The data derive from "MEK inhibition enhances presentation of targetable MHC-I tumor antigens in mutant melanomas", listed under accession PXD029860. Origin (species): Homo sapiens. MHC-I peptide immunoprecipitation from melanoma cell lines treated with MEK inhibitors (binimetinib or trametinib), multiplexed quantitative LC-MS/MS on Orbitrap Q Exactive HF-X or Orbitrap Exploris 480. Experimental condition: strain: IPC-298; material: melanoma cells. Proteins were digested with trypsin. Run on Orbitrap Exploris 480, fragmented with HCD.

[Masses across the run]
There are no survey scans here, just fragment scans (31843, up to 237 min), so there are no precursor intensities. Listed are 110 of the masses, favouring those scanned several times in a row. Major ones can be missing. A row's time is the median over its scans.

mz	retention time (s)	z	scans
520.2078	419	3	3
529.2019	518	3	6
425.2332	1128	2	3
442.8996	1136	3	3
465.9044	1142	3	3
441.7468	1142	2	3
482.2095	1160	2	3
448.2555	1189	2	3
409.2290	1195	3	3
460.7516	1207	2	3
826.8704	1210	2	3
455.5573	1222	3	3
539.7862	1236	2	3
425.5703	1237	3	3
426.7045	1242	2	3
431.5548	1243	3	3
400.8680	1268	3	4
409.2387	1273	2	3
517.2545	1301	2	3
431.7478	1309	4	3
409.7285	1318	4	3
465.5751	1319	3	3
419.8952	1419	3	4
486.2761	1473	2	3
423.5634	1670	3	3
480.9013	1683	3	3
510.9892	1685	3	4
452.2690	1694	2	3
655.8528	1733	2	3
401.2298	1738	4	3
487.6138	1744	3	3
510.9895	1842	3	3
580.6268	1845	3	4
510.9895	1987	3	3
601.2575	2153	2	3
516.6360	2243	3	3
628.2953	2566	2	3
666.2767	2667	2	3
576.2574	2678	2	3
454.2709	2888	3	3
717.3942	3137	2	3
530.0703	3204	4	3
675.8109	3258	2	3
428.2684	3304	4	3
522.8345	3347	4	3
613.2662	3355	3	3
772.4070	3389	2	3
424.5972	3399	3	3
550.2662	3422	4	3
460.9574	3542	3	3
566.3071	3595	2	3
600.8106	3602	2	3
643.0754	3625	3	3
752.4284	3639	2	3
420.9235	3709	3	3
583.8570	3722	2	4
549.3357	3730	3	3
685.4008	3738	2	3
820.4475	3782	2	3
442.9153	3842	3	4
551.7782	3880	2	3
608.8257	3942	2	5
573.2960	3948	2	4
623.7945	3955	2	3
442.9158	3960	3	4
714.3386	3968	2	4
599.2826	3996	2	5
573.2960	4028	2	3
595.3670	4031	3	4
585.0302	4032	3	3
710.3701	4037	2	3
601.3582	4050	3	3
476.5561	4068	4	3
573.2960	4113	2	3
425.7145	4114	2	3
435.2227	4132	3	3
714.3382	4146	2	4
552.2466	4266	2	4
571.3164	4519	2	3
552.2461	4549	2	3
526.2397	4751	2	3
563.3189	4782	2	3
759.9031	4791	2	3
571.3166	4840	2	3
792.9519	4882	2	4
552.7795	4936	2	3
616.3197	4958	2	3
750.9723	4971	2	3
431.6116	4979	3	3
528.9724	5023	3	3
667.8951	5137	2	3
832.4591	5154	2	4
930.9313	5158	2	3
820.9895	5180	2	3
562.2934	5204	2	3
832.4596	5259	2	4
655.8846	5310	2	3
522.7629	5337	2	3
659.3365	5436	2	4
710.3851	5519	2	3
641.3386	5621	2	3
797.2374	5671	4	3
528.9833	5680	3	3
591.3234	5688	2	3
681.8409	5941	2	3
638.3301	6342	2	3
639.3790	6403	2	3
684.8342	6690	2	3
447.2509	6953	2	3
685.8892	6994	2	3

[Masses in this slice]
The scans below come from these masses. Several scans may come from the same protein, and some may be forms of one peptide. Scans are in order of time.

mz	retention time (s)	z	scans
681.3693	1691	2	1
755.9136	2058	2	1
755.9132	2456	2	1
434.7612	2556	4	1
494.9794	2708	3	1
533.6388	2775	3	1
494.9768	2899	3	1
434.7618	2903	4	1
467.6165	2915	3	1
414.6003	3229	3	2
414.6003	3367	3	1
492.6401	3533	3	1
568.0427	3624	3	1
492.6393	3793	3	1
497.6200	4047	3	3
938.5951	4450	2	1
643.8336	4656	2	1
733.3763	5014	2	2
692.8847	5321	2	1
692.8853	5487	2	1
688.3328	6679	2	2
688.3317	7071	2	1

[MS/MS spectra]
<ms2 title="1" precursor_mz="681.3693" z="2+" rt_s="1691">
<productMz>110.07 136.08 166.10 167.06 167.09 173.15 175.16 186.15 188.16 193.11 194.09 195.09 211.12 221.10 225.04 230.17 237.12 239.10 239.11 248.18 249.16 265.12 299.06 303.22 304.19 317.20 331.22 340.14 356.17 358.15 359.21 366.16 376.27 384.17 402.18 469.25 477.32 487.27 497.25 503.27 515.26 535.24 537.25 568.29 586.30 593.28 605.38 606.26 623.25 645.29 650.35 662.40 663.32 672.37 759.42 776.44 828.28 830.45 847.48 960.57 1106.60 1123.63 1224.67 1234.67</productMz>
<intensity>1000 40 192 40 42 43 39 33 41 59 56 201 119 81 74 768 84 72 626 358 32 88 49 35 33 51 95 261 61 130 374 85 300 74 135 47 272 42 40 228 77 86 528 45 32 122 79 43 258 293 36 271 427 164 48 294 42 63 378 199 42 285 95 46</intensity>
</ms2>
Putative peptide: HTYLANGQTK(tmt) [secure]
Source protein: Thioredoxin-interacting protein (TXNIP, Q9H3M7)
Peak annotations: 110.07 [imm H], 136.08 [imm Y], 211.12 [a2], 221.10 [b2-H2O], 230.17 [intact tag], 237.12 [internal TY-CO], 239.11 [b2], 265.12 [internal TY], 376.27 [y1], 384.17 [b3-H2O], 402.18 [b3], 477.32 [y2], 487.27 [a4], 497.25 [b4-H2O], 515.26 [b4], 568.29 [b5-H2O], 586.30 [b5], 605.38 [y3], 662.40 [y4], 672.37 [parent-H2O++], 759.42 [y5-NH3], 776.44 [y5], 830.45 [y6-NH3], 847.48 [y6], 960.57 [y7], 1106.60 [y8-NH3], 1123.63 [y8], 1224.67 [y9]

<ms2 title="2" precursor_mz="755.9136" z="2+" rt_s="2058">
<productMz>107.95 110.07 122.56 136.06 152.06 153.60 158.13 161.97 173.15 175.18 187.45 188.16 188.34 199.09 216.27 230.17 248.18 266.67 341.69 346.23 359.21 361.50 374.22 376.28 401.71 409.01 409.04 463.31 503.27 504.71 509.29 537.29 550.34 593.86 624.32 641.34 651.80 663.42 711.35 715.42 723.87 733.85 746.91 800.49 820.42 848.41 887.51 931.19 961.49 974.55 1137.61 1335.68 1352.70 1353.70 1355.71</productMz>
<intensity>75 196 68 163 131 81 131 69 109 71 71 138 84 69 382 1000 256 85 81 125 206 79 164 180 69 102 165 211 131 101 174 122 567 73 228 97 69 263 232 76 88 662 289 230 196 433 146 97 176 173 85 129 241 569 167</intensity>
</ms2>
Putative peptide: (tmt)-GSYSSHISSK(tmt) [secure]
Source protein: Zinc finger E-box-binding homeobox 2 (ZEB2, O60315) (or a close relative)
Peak annotations: 110.07 [imm H], 230.17 [intact tag], 346.23 [a2], 374.22 [b2], 376.28 [y1], 463.31 [y2], 509.29 [a3], 537.29 [b3], 550.34 [y3], 624.32 [b4], 663.42 [y4], 711.35 [b5], 746.91 [parent-H2O++], 800.49 [y5], 820.42 [a6], 848.41 [b6], 887.51 [y6], 961.49 [b7], 974.55 [y7], 1137.61 [y8]

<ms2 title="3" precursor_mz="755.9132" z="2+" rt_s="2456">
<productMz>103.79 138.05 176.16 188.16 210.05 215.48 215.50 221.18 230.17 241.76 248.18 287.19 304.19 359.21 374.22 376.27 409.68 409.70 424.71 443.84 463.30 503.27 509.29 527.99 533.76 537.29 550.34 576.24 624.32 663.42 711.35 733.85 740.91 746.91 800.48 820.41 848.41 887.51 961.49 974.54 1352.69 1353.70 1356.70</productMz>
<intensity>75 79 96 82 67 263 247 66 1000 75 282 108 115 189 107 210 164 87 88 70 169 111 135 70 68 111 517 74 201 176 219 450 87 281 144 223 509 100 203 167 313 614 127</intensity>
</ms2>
Same precursor as scan 2, but 7 min later. The peaks in common include scan 2's b7, y1, y2, y3, y4, y5, y6 and y7.
Putative peptide: (tmt)-GSYSSHISSK(tmt) [secure]
Source protein: Zinc finger E-box-binding homeobox 2 (ZEB2, O60315) (or a close relative)
Peak annotations: 230.17 [intact tag], 287.19 [b1], 374.22 [b2], 376.27 [y1], 424.71 [b6++], 463.30 [y2], 509.29 [a3], 537.29 [b3], 550.34 [y3], 624.32 [b4], 663.42 [y4], 711.35 [b5], 746.91 [parent-H2O++], 800.48 [y5], 820.41 [a6], 848.41 [b6], 887.51 [y6], 961.49 [b7], 974.54 [y7]

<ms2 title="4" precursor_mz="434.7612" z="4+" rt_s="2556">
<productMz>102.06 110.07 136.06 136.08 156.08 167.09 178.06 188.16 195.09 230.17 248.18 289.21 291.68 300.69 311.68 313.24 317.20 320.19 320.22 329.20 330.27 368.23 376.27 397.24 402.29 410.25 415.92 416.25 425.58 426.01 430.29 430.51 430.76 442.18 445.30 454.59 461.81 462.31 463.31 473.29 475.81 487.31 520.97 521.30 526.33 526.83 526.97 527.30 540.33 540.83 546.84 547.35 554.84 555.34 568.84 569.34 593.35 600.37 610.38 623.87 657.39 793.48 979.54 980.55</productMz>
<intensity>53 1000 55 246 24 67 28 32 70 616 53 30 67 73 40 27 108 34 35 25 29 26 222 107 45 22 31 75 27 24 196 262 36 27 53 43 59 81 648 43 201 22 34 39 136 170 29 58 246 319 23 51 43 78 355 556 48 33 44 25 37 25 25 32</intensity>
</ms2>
Putative peptide: (tmt)-SLYK(tmt)EGHSK(tmt) [secure]
Source protein: Chromodomain-helicase-DNA-binding protein 5 (CHD5, Q8TDI0) (or a close relative)
Peak annotations: 102.06 [imm E], 110.07 [imm H], 136.08 [imm Y], 167.09 [internal GH-CO], 195.09 [internal GH], 230.17 [intact tag], 289.21 [a1], 291.68 [y3-H2O++], 300.69 [y3++], 317.20 [b1], 320.19 [y4-H2O++], 329.20 [y4++], 376.27 [y1], 402.29 [a2], 430.29 [b2], 430.51 [parent-NH3++++], 430.76 [parent-NH3++++ M+1], 445.30 [y2-H2O], 463.31 [y2], 475.81 [b4++], 487.31 [internal K(tmt)E], 540.33 [b5++], 540.83 [b5++ M+1], 568.84 [b6++], 593.35 [b3], 600.37 [y3], 657.39 [y4]

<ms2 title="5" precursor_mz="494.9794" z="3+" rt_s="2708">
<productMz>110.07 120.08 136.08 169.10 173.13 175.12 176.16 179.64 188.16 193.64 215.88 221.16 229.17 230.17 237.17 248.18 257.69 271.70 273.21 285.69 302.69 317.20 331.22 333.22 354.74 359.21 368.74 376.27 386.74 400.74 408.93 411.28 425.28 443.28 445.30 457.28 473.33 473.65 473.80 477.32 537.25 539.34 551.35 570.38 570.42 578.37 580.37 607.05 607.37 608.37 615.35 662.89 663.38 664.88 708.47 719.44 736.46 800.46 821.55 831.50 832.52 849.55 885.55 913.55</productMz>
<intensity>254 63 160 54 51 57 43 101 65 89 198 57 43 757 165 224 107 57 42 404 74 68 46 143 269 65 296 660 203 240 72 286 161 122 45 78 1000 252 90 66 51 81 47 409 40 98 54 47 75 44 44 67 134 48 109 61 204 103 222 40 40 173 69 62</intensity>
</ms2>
Putative peptide: (tmt)-RM(ox)VPALPPK(tmt) [probable]
Source protein: Sorting nexin-8 (SNX8, Q9Y5X2)
Peak annotations: 193.64 [b1++], 230.17 [intact tag], 237.17 [y2++], 285.69 [y3++], 376.27 [y1], 400.74 [b5++], 457.28 [b6++], 473.33 [y2], 473.65 [parent-CH4SO+++], 570.38 [y3], 615.35 [b3-NH3], 736.46 [b5-CH4SO], 800.46 [b5], 849.55 [b6-CH4SO], 885.55 [a6], 913.55 [b6]

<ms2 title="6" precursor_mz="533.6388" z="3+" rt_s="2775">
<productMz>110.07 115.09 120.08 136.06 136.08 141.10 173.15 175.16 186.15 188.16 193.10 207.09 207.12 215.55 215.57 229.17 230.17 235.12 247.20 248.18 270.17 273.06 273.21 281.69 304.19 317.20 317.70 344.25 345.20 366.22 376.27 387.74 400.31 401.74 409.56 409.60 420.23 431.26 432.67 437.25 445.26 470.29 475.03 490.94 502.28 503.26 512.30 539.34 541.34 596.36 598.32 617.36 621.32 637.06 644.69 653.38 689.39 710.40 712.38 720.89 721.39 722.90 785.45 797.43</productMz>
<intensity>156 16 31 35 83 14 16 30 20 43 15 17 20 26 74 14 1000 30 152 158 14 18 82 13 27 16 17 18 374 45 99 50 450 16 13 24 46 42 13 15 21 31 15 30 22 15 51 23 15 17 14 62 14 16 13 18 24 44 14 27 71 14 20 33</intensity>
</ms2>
Putative peptide: (tmt)-RTFPASGGGYK(tmt) [secure]
Source protein: Insulin receptor substrate 2 (IRS2, Q9Y4H2)
Peak annotations: 120.08 [imm F], 136.08 [imm Y], 230.17 [intact tag], 270.17 [y2++], 317.70 [b3++], 366.22 [b4++], 376.27 [y1], 401.74 [b5++], 445.26 [b6++], 470.29 [b2-NH3], 502.28 [b8++], 539.34 [y2], 596.36 [y3], 598.32 [y10-H2O++], 617.36 [b3-NH3], 653.38 [y4], 710.40 [y5], 785.45 [b5-NH3], 797.43 [y6]

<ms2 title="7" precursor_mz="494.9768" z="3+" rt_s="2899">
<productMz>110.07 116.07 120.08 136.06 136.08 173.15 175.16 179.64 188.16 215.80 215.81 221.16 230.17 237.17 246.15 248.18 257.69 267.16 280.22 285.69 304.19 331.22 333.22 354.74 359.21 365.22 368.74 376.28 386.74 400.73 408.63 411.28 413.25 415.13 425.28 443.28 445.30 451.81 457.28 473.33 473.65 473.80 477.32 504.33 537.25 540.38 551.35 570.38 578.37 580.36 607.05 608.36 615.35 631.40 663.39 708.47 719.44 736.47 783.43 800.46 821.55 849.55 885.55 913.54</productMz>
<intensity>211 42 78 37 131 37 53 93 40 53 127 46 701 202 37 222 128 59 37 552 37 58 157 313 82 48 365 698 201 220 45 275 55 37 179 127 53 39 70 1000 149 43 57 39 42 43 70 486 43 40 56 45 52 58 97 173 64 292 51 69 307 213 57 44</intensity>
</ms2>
The same precursor as scan 5, but 3 min later. Shared peaks include scan 5's b5++, b6, b6++, y1, y2, y2++, y3 and y3++.
Putative peptide: (tmt)-RM(ox)VPALPPK(tmt) [secure]
Source protein: Sorting nexin-8 (SNX8, Q9Y5X2)
Peak annotations: 230.17 [intact tag], 237.17 [y2++], 267.16 [b2++], 285.69 [y3++], 365.22 [b4++], 376.28 [y1], 400.73 [b5++], 457.28 [b6++], 473.33 [y2], 473.65 [parent-CH4SO+++], 570.38 [y3], 615.35 [b3-NH3], 736.47 [b5-CH4SO], 783.43 [b5-NH3], 800.46 [b5], 849.55 [b6-CH4SO], 885.55 [a6], 913.54 [b6]

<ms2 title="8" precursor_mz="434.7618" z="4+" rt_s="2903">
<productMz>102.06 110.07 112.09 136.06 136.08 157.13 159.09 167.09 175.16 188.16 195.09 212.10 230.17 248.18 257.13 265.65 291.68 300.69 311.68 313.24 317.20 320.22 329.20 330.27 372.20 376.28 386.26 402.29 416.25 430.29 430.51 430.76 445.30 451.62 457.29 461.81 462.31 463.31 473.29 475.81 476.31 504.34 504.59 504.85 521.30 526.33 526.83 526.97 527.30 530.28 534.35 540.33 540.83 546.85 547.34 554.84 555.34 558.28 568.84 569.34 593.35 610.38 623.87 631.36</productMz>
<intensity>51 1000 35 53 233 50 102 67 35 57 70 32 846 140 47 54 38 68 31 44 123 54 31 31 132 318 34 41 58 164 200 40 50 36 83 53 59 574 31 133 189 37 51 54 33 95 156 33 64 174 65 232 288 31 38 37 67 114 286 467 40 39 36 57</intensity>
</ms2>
Same precursor as scan 4, but 6 min later. Shared peaks include that scan's b3, b4++, b5++, b6++, y1, y2, y3++ and y4++.
Putative peptide: (tmt)-SLYK(tmt)EGHSK(tmt) [secure]
Source protein: Chromodomain-helicase-DNA-binding protein 5 (CHD5, Q8TDI0) (or a close relative)
Peak annotations: 102.06 [imm E], 110.07 [imm H], 136.08 [imm Y], 167.09 [internal GH-CO], 195.09 [internal GH], 230.17 [intact tag], 291.68 [y3-H2O++], 300.69 [y3++], 317.20 [b1], 329.20 [y4++], 376.28 [y1], 402.29 [a2], 430.29 [b2], 430.51 [parent-NH3++++], 430.76 [parent-NH3++++ M+1], 445.30 [y2-H2O], 463.31 [y2], 475.81 [b4++], 540.33 [b5++], 540.83 [b5++ M+1], 568.84 [b6++], 593.35 [b3]

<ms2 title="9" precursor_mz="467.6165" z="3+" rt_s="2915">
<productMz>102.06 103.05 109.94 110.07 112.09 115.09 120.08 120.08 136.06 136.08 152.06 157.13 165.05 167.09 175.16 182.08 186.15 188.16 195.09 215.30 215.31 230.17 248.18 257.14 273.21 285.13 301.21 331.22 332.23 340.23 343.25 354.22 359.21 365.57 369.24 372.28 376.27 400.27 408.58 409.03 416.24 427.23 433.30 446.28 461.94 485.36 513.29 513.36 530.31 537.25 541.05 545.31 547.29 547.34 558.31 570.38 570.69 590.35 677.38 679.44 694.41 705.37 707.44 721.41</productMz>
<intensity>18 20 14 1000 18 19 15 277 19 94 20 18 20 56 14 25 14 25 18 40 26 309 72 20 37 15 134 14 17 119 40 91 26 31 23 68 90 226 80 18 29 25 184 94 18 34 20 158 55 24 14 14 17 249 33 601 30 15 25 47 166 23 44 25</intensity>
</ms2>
Putative peptide: (tmt)-AVIGHFNGK(tmt) [secure]
Source protein: RNA-binding motif, single-stranded-interacting protein 1 (RBMS1, P29558)
Peak annotations: 110.07 [imm H], 120.08 [imm F], 167.09 [internal GH-CO], 195.09 [internal GH], 230.17 [intact tag], 257.14 [internal HF-CO], 273.21 [a1], 285.13 [internal HF], 301.21 [b1], 354.22 [b5++], 372.28 [a2], 376.27 [y1], 400.27 [b2], 416.24 [y5++], 433.30 [y2], 461.94 [parent-NH3+++], 485.36 [a3], 513.29 [b8++], 513.36 [b3], 530.31 [y3-NH3], 547.34 [y3], 570.38 [b4], 677.38 [y4-NH3], 679.44 [a5], 694.41 [y4], 707.44 [b5]

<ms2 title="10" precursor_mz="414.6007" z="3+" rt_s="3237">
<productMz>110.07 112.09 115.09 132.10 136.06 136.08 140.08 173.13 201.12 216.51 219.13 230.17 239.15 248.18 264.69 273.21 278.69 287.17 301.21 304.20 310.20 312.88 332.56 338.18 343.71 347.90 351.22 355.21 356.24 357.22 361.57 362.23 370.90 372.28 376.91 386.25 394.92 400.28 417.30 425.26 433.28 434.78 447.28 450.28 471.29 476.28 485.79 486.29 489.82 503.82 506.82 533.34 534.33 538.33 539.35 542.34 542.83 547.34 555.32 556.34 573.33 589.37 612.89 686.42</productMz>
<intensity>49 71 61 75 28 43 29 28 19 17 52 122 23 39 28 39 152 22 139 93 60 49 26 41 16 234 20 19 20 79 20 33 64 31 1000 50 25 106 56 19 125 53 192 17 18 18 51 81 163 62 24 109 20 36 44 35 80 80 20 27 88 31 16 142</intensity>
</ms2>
Putative peptide: (tmt)-AVRPTRLSL [secure]
Source protein: Insulin receptor substrate 2 (IRS2, Q9Y4H2)
Peak annotations: 112.09 [imm R-NH3], 132.10 [y1], 201.12 [y2-H2O], 219.13 [y2], 230.17 [intact tag], 273.21 [a1], 278.69 [b3++], 301.21 [b1], 343.71 [y6++], 355.21 [internal RPT], 357.22 [internal RLS], 372.28 [a2], 400.28 [b2], 447.28 [b6-NH3++], 471.29 [y8++], 503.82 [b7-NH3++], 539.35 [b3-NH3], 547.34 [b8-NH3++], 555.32 [internal PTRLS], 589.37 [y5], 686.42 [y6]

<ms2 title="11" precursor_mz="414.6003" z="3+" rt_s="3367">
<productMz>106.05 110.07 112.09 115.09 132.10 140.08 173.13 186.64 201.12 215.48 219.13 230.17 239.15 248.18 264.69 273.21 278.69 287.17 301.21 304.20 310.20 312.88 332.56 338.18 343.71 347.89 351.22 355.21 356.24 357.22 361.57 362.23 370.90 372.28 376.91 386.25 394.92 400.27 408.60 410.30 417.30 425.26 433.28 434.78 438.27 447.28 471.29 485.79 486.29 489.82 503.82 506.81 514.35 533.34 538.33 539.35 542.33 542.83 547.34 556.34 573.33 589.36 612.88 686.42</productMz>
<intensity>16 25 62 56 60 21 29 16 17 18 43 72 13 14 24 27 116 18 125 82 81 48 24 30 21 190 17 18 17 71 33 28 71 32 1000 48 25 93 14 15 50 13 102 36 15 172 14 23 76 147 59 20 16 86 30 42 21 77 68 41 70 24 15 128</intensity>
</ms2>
The same precursor as scan 10, but 2 min later. The peaks in common include scan 10's b2, b3++, y1, y2, y5, y6, y6++ and y8++.
Putative peptide: (tmt)-AVRPTRLSL [secure]
Source protein: Insulin receptor substrate 2 (IRS2, Q9Y4H2)
Peak annotations: 112.09 [imm R-NH3], 132.10 [y1], 201.12 [y2-H2O], 219.13 [y2], 230.17 [intact tag], 273.21 [a1], 278.69 [b3++], 301.21 [b1], 343.71 [y6++], 355.21 [internal RPT], 357.22 [internal RLS], 372.28 [a2], 400.27 [b2], 408.60 [parent-H2O+++], 447.28 [b6-NH3++], 471.29 [y8++], 503.82 [b7-NH3++], 539.35 [b3-NH3], 547.34 [b8-NH3++], 589.36 [y5], 686.42 [y6]

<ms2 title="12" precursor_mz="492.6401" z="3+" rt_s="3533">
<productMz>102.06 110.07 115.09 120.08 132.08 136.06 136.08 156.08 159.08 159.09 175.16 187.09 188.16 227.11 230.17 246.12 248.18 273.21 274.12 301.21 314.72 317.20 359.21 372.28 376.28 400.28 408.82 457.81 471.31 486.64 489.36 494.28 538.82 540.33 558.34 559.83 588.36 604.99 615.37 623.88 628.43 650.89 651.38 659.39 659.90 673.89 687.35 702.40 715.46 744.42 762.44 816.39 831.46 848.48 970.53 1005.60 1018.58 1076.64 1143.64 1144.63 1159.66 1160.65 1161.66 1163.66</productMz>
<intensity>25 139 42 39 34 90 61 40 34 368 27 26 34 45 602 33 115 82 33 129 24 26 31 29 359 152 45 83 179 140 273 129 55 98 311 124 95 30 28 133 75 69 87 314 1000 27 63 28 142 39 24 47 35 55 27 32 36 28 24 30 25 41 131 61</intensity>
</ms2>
Putative peptide: (tmt)-AVASWSRIK(tmt) [secure]
Source protein: Endothelin receptor type B (EDNRB, P24530)
Peak annotations: 159.09 [imm W], 230.17 [intact tag], 246.12 [internal SW-CO], 273.21 [a1], 274.12 [internal SW], 301.21 [b1], 314.72 [y3-NH3++], 372.28 [a2], 376.28 [y1], 400.28 [b2], 471.31 [b3], 486.64 [parent-H2O+++], 489.36 [y2], 494.28 [b7++], 538.82 [y7++], 540.33 [b4-H2O], 558.34 [b4], 588.36 [y8++], 628.43 [y3-NH3], 715.46 [y4-NH3], 744.42 [b5], 831.46 [b6], 970.53 [b7-NH3], 1005.60 [y6], 1076.64 [y7]

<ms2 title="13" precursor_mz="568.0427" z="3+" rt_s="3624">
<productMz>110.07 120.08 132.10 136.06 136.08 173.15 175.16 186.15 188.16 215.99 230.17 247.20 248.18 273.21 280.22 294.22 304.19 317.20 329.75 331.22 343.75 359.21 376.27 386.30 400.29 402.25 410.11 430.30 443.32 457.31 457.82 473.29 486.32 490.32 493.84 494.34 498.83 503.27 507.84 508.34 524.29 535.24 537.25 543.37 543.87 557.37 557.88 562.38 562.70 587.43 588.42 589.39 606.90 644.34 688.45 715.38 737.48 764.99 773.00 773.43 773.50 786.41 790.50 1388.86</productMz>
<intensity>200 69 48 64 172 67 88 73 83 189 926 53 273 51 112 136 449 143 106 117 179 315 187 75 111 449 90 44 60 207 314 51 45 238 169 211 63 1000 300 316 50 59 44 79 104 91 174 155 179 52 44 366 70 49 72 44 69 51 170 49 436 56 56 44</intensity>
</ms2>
Putative peptide: (tmt)-K(tmt)VLNTVVNK(tmt) [secure]
Source protein: Calpain-3 (CAPN3, P20807)
Peak annotations: 230.17 [intact tag], 294.22 [b1++], 343.75 [b2++], 376.27 [y1], 400.29 [b3++], 457.31 [b4++], 473.29 [y2-NH3], 490.32 [y2], 498.83 [b5-H2O++], 507.84 [b5++], 508.34 [b5++ M+1], 557.37 [b6++], 587.43 [b1], 589.39 [y3], 606.90 [b7++], 688.45 [y4]

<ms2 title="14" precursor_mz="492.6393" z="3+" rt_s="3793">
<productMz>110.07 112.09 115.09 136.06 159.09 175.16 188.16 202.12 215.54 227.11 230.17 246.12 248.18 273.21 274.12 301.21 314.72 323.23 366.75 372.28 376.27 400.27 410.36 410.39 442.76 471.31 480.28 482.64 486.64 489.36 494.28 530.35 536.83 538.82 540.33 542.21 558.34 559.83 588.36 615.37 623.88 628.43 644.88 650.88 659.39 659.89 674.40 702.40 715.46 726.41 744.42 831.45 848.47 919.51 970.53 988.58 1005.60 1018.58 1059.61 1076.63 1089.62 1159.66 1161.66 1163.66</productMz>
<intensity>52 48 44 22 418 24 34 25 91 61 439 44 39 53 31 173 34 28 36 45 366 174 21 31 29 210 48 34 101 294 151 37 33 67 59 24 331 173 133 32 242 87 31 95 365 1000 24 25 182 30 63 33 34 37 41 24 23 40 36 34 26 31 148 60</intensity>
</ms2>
The same precursor as scan 12, but 4 min later. Shared peaks include that scan's b6, b7++, y1, y2, y6, y7, y7++ and y8++.
Putative peptide: (tmt)-AVASWSRIK(tmt) [secure]
Source protein: Endothelin receptor type B (EDNRB, P24530)
Peak annotations: 112.09 [imm R-NH3], 159.09 [imm W], 230.17 [intact tag], 246.12 [internal SW-CO], 273.21 [a1], 274.12 [internal SW], 301.21 [b1], 314.72 [y3-NH3++], 323.23 [y3++], 366.75 [y4++], 372.28 [a2], 376.27 [y1], 400.27 [b2], 471.31 [b3], 486.64 [parent-H2O+++], 489.36 [y2], 494.28 [b7++], 530.35 [a4], 538.82 [y7++], 540.33 [b4-H2O], 558.34 [b4], 588.36 [y8++], 628.43 [y3-NH3], 715.46 [y4-NH3], 726.41 [b5-H2O], 744.42 [b5], 831.45 [b6], 970.53 [b7-NH3], 988.58 [y6-NH3], 1005.60 [y6], 1059.61 [y7-NH3], 1076.63 [y7]

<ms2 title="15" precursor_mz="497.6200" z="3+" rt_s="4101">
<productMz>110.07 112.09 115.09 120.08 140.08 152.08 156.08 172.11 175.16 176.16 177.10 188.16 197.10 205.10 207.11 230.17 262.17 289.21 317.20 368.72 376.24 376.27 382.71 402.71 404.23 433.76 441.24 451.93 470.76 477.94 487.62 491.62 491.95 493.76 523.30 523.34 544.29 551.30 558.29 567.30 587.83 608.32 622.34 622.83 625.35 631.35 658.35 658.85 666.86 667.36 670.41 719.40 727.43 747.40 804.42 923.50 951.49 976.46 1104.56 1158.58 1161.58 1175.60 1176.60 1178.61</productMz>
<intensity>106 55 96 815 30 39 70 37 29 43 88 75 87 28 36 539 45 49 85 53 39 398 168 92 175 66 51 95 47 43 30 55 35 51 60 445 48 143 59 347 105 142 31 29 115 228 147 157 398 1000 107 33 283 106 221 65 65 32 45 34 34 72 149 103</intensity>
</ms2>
Putative peptide: (tmt)-SSFGRGFFK(tmt) [secure]
Source protein: Liprin-beta-1 (PPFIBP1, Q86W92)
Peak annotations: 112.09 [imm R-NH3], 120.08 [imm F], 177.10 [internal FG-CO], 205.10 [internal FG], 230.17 [intact tag], 262.17 [y2++], 289.21 [a1], 317.20 [b1], 376.24 [a2], 376.27 [y1], 382.71 [b5++], 402.71 [b6-NH3++], 404.23 [b2], 433.76 [y5-NH3++], 491.62 [parent-H2O+++], 491.95 [parent-NH3+++], 523.30 [a3], 523.34 [y2], 551.30 [b3], 558.29 [b8++], 587.83 [y8++], 608.32 [b4], 670.41 [y3], 727.43 [y4], 747.40 [b5-NH3], 804.42 [b6-NH3], 951.49 [b7-NH3]

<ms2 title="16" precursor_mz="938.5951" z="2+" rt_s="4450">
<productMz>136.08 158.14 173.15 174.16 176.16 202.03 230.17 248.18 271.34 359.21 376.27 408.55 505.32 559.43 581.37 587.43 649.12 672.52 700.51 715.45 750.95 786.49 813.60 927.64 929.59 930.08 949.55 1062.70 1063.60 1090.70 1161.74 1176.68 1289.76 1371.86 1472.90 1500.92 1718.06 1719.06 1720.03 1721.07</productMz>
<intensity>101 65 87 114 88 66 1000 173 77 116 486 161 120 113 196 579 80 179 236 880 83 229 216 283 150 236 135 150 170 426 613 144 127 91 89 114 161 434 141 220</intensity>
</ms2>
Putative peptide: (tmt)-K(tmt)LLNYAPLEK(tmt) [secure]
Source protein: DNA-directed RNA polymerases I, II, and III subunit RPABC5 (POLR2L, P62875)
Peak annotations: 136.08 [imm Y], 230.17 [intact tag], 376.27 [y1], 505.32 [y2], 559.43 [a1], 581.37 [b6++], 587.43 [b1], 672.52 [a2], 700.51 [b2], 715.45 [y4], 786.49 [y5], 813.60 [b3], 927.64 [b4], 929.59 [parent-H2O++], 930.08 [parent-NH3++], 949.55 [y6], 1062.70 [a5], 1063.60 [y7], 1090.70 [b5], 1161.74 [b6], 1176.68 [y8], 1289.76 [y9], 1371.86 [b8], 1500.92 [b9]

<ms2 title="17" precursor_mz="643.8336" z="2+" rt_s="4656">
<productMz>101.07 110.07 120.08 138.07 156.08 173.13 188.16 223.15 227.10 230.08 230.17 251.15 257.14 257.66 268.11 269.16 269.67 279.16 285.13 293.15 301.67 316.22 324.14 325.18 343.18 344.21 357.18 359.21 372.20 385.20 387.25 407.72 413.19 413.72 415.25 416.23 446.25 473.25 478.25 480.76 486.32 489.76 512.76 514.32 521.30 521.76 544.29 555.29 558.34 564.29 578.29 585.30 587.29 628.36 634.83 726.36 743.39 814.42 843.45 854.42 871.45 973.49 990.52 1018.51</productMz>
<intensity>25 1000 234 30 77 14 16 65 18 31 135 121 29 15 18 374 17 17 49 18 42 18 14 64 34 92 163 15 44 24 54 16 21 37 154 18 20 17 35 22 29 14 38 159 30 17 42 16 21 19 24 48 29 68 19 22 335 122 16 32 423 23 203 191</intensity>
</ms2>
Putative peptide: (tmt)-NAVNDAGFHL [secure]
Source protein: Calpain-3 (CAPN3, P20807)
Peak annotations: 110.07 [imm H], 120.08 [imm F], 230.08 [internal ND], 230.17 [intact tag], 251.15 [y2-H2O], 257.14 [internal FH-CO], 269.16 [y2], 285.13 [internal FH], 316.22 [a1], 344.21 [b1], 387.25 [a2], 413.19 [internal AGFH], 415.25 [b2], 416.23 [y3], 473.25 [y4], 486.32 [a3], 514.32 [b3], 544.29 [y5], 578.29 [b9++], 628.36 [b4], 634.83 [parent-H2O++], 726.36 [b5-NH3], 743.39 [b5], 814.42 [b6], 843.45 [a7], 854.42 [b7-NH3], 871.45 [b7], 990.52 [a8], 1018.51 [b8]

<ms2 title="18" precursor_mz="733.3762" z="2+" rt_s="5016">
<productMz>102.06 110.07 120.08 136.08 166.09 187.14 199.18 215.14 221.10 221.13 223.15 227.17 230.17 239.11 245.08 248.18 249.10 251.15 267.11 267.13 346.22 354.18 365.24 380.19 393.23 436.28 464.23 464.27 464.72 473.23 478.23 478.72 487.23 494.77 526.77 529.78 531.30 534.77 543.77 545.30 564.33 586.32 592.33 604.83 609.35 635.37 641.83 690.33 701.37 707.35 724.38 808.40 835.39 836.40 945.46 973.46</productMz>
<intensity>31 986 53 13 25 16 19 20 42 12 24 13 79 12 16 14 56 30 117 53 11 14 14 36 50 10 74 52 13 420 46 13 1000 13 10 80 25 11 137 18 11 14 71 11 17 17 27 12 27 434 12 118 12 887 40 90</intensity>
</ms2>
Putative peptide: (tmt)-YAQDEHLITF [secure]
Source protein: U5 small nuclear ribonucleoprotein 200 kDa helicase (SNRNP200, O75643)
Peak annotations: 102.06 [imm E], 110.07 [imm H], 120.08 [imm F], 136.08 [imm Y], 166.09 [y1], 187.14 [internal IT-CO], 199.18 [internal LI-CO], 215.14 [internal IT], 223.15 [internal HL-CO], 227.17 [internal LI], 230.17 [intact tag], 239.11 [internal EH-CO], 245.08 [internal DE], 249.10 [internal EH-H2O], 251.15 [internal HL], 267.11 [internal EH], 267.13 [y2], 365.24 [a1], 380.19 [internal EHL], 393.23 [b1], 436.28 [a2], 464.27 [b2], 478.23 [b6-H2O++], 478.72 [b6-NH3++], 487.23 [b6++], 534.77 [b7-H2O++], 543.77 [b7++], 564.33 [a3], 592.33 [b3], 641.83 [b9-H2O++], 690.33 [b4-NH3], 707.35 [b4], 724.38 [parent-H2O++], 808.40 [a5], 836.40 [b5], 945.46 [a6], 973.46 [b6]

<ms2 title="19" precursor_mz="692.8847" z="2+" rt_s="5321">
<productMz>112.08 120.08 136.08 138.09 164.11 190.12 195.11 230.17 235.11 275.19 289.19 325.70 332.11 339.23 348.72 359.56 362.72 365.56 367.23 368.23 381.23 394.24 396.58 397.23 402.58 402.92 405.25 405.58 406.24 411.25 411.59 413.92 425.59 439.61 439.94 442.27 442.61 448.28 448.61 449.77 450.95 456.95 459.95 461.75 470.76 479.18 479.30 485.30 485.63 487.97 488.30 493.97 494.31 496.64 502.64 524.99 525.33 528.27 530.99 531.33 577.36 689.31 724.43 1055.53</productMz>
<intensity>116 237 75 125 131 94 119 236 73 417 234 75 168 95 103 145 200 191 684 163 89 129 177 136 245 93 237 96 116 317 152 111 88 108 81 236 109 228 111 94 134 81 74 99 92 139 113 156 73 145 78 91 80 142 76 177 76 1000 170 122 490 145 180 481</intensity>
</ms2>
Putative peptide: (tmt)-HPLFSEDVVL [secure]
Source protein: Sorting nexin-8 (SNX8, Q9Y5X2)
Peak annotations: 120.08 [imm F], 230.17 [intact tag], 332.11 [internal SED], 339.23 [a1], 367.23 [b1], 397.23 [b5-H2O++], 406.24 [b5++], 461.75 [b6-H2O++], 470.76 [b6++], 479.18 [internal FSED], 528.27 [b7++], 577.36 [b3], 689.31 [internal PLFSED], 724.43 [b4], 1055.53 [b7]

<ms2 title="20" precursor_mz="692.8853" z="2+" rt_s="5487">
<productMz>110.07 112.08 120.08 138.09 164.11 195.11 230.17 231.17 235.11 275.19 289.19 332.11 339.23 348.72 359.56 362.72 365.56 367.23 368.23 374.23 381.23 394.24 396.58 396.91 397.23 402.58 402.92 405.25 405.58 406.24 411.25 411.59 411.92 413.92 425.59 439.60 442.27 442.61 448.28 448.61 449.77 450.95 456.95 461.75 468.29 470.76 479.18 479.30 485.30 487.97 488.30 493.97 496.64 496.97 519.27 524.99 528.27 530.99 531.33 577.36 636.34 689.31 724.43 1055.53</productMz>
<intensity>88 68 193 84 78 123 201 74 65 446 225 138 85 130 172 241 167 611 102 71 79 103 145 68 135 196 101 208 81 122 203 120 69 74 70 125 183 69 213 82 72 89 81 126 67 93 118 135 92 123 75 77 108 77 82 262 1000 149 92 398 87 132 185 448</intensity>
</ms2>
The same precursor as scan 19, but 3 min later. The peaks in common include that scan's b1, b3, b4, b5++, b6++, b7 and b7++.
Putative peptide: (tmt)-HPLFSEDVVL [secure]
Source protein: Sorting nexin-8 (SNX8, Q9Y5X2)
Peak annotations: 110.07 [imm H], 120.08 [imm F], 230.17 [intact tag], 231.17 [y2], 332.11 [internal SED], 339.23 [a1], 367.23 [b1], 397.23 [b5-H2O++], 406.24 [b5++], 461.75 [b6-H2O++], 470.76 [b6++], 479.18 [internal FSED], 519.27 [b7-H2O++], 528.27 [b7++], 577.36 [b3], 689.31 [internal PLFSED], 724.43 [b4], 1055.53 [b7]

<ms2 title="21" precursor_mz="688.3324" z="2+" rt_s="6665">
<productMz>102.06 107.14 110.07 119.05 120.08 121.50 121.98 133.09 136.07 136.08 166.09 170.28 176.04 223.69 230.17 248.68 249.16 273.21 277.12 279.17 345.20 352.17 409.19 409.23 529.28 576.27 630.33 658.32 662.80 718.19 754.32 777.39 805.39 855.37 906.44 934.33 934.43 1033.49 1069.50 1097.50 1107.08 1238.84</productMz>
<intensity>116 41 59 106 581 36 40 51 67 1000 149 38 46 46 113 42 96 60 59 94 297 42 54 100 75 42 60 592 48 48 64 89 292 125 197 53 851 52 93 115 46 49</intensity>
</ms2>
Putative peptide: (tmt)-DPSEFEYLF [secure]
Source protein: Formin-1 (FMN1, Q68DA7)
Peak annotations: 102.06 [imm E], 120.08 [imm F], 136.08 [imm Y], 166.09 [y1], 230.17 [intact tag], 277.12 [internal EF], 279.17 [y2], 345.20 [b1], 529.28 [b3], 630.33 [a4], 658.32 [b4], 777.39 [a5], 805.39 [b5], 906.44 [a6], 934.43 [b6], 1069.50 [a7], 1097.50 [b7]

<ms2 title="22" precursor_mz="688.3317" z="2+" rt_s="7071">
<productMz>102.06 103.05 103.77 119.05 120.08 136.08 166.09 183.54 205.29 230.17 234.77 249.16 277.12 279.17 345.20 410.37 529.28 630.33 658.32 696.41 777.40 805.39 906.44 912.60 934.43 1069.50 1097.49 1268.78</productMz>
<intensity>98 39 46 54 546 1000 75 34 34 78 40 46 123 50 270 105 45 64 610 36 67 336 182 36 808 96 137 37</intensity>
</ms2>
The same precursor as scan 21, but 7 min later. Recurring here: scan 21's b1, b3, b4, b5, b6, b7, y1 and y2.
Putative peptide: (tmt)-DPSEFEYLF [probable]
Source protein: Formin-1 (FMN1, Q68DA7)
Peak annotations: 102.06 [imm E], 120.08 [imm F], 136.08 [imm Y], 166.09 [y1], 230.17 [intact tag], 277.12 [internal EF], 279.17 [y2], 345.20 [b1], 529.28 [b3], 630.33 [a4], 658.32 [b4], 777.40 [a5], 805.39 [b5], 906.44 [a6], 934.43 [b6], 1069.50 [a7], 1097.49 [b7]

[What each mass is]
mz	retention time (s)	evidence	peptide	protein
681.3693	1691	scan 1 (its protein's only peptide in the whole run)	HTYLANGQTK(tmt)	TXNIP (rests on one peptide)
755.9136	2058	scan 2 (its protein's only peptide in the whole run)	(tmt)-GSYSSHISSK(tmt)	ZEB2 (or a close relative) (rests on one peptide)
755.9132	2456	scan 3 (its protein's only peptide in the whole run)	(tmt)-GSYSSHISSK(tmt)	ZEB2 (or a close relative) (rests on one peptide)
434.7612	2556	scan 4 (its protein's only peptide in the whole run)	(tmt)-SLYK(tmt)EGHSK(tmt)	CHD5 (or a close relative) (rests on one peptide)
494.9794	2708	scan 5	(tmt)-RM(ox)VPALPPK(tmt)	SNX8
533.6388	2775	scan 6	(tmt)-RTFPASGGGYK(tmt)	IRS2
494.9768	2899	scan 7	(tmt)-RM(ox)VPALPPK(tmt)	SNX8
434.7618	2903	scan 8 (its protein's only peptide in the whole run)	(tmt)-SLYK(tmt)EGHSK(tmt)	CHD5 (or a close relative) (rests on one peptide)
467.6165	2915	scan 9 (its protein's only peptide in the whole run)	(tmt)-AVIGHFNGK(tmt)	RBMS1 (rests on one peptide)
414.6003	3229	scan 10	(tmt)-AVRPTRLSL	IRS2
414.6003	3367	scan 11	(tmt)-AVRPTRLSL	IRS2
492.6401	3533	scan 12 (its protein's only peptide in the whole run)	(tmt)-AVASWSRIK(tmt)	EDNRB (rests on one peptide)
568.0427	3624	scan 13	(tmt)-K(tmt)VLNTVVNK(tmt)	CAPN3
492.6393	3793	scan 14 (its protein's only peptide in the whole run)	(tmt)-AVASWSRIK(tmt)	EDNRB (rests on one peptide)
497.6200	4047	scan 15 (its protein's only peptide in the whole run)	(tmt)-SSFGRGFFK(tmt)	PPFIBP1 (rests on one peptide)
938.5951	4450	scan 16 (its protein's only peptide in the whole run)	(tmt)-K(tmt)LLNYAPLEK(tmt)	POLR2L (rests on one peptide)
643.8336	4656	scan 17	(tmt)-NAVNDAGFHL	CAPN3
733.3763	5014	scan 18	(tmt)-YAQDEHLITF	SNRNP200
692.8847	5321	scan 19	(tmt)-HPLFSEDVVL	SNX8
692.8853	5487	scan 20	(tmt)-HPLFSEDVVL	SNX8
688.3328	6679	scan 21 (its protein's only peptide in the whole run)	(tmt)-DPSEFEYLF	FMN1 (rests on one peptide)
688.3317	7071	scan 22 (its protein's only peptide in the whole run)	(tmt)-DPSEFEYLF	FMN1 (rests on one peptide)

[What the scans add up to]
- Scans 5, 7, 19 and 20: 2 peptides of Sorting nexin-8 (SNX8, Q9Y5X2). These scans cover residues 127-135 and 162-171 of its 465 residues.
- Scans 6, 10 and 11: 2 peptides of Insulin receptor substrate 2 (IRS2, Q9Y4H2). These scans cover residues 718-728 and 887-895 of its 1338 residues.
- Scans 13 and 17: 2 peptides of Calpain-3 (CAPN3, P20807). These scans cover residues 675-683 and 749-758 of its 821 residues.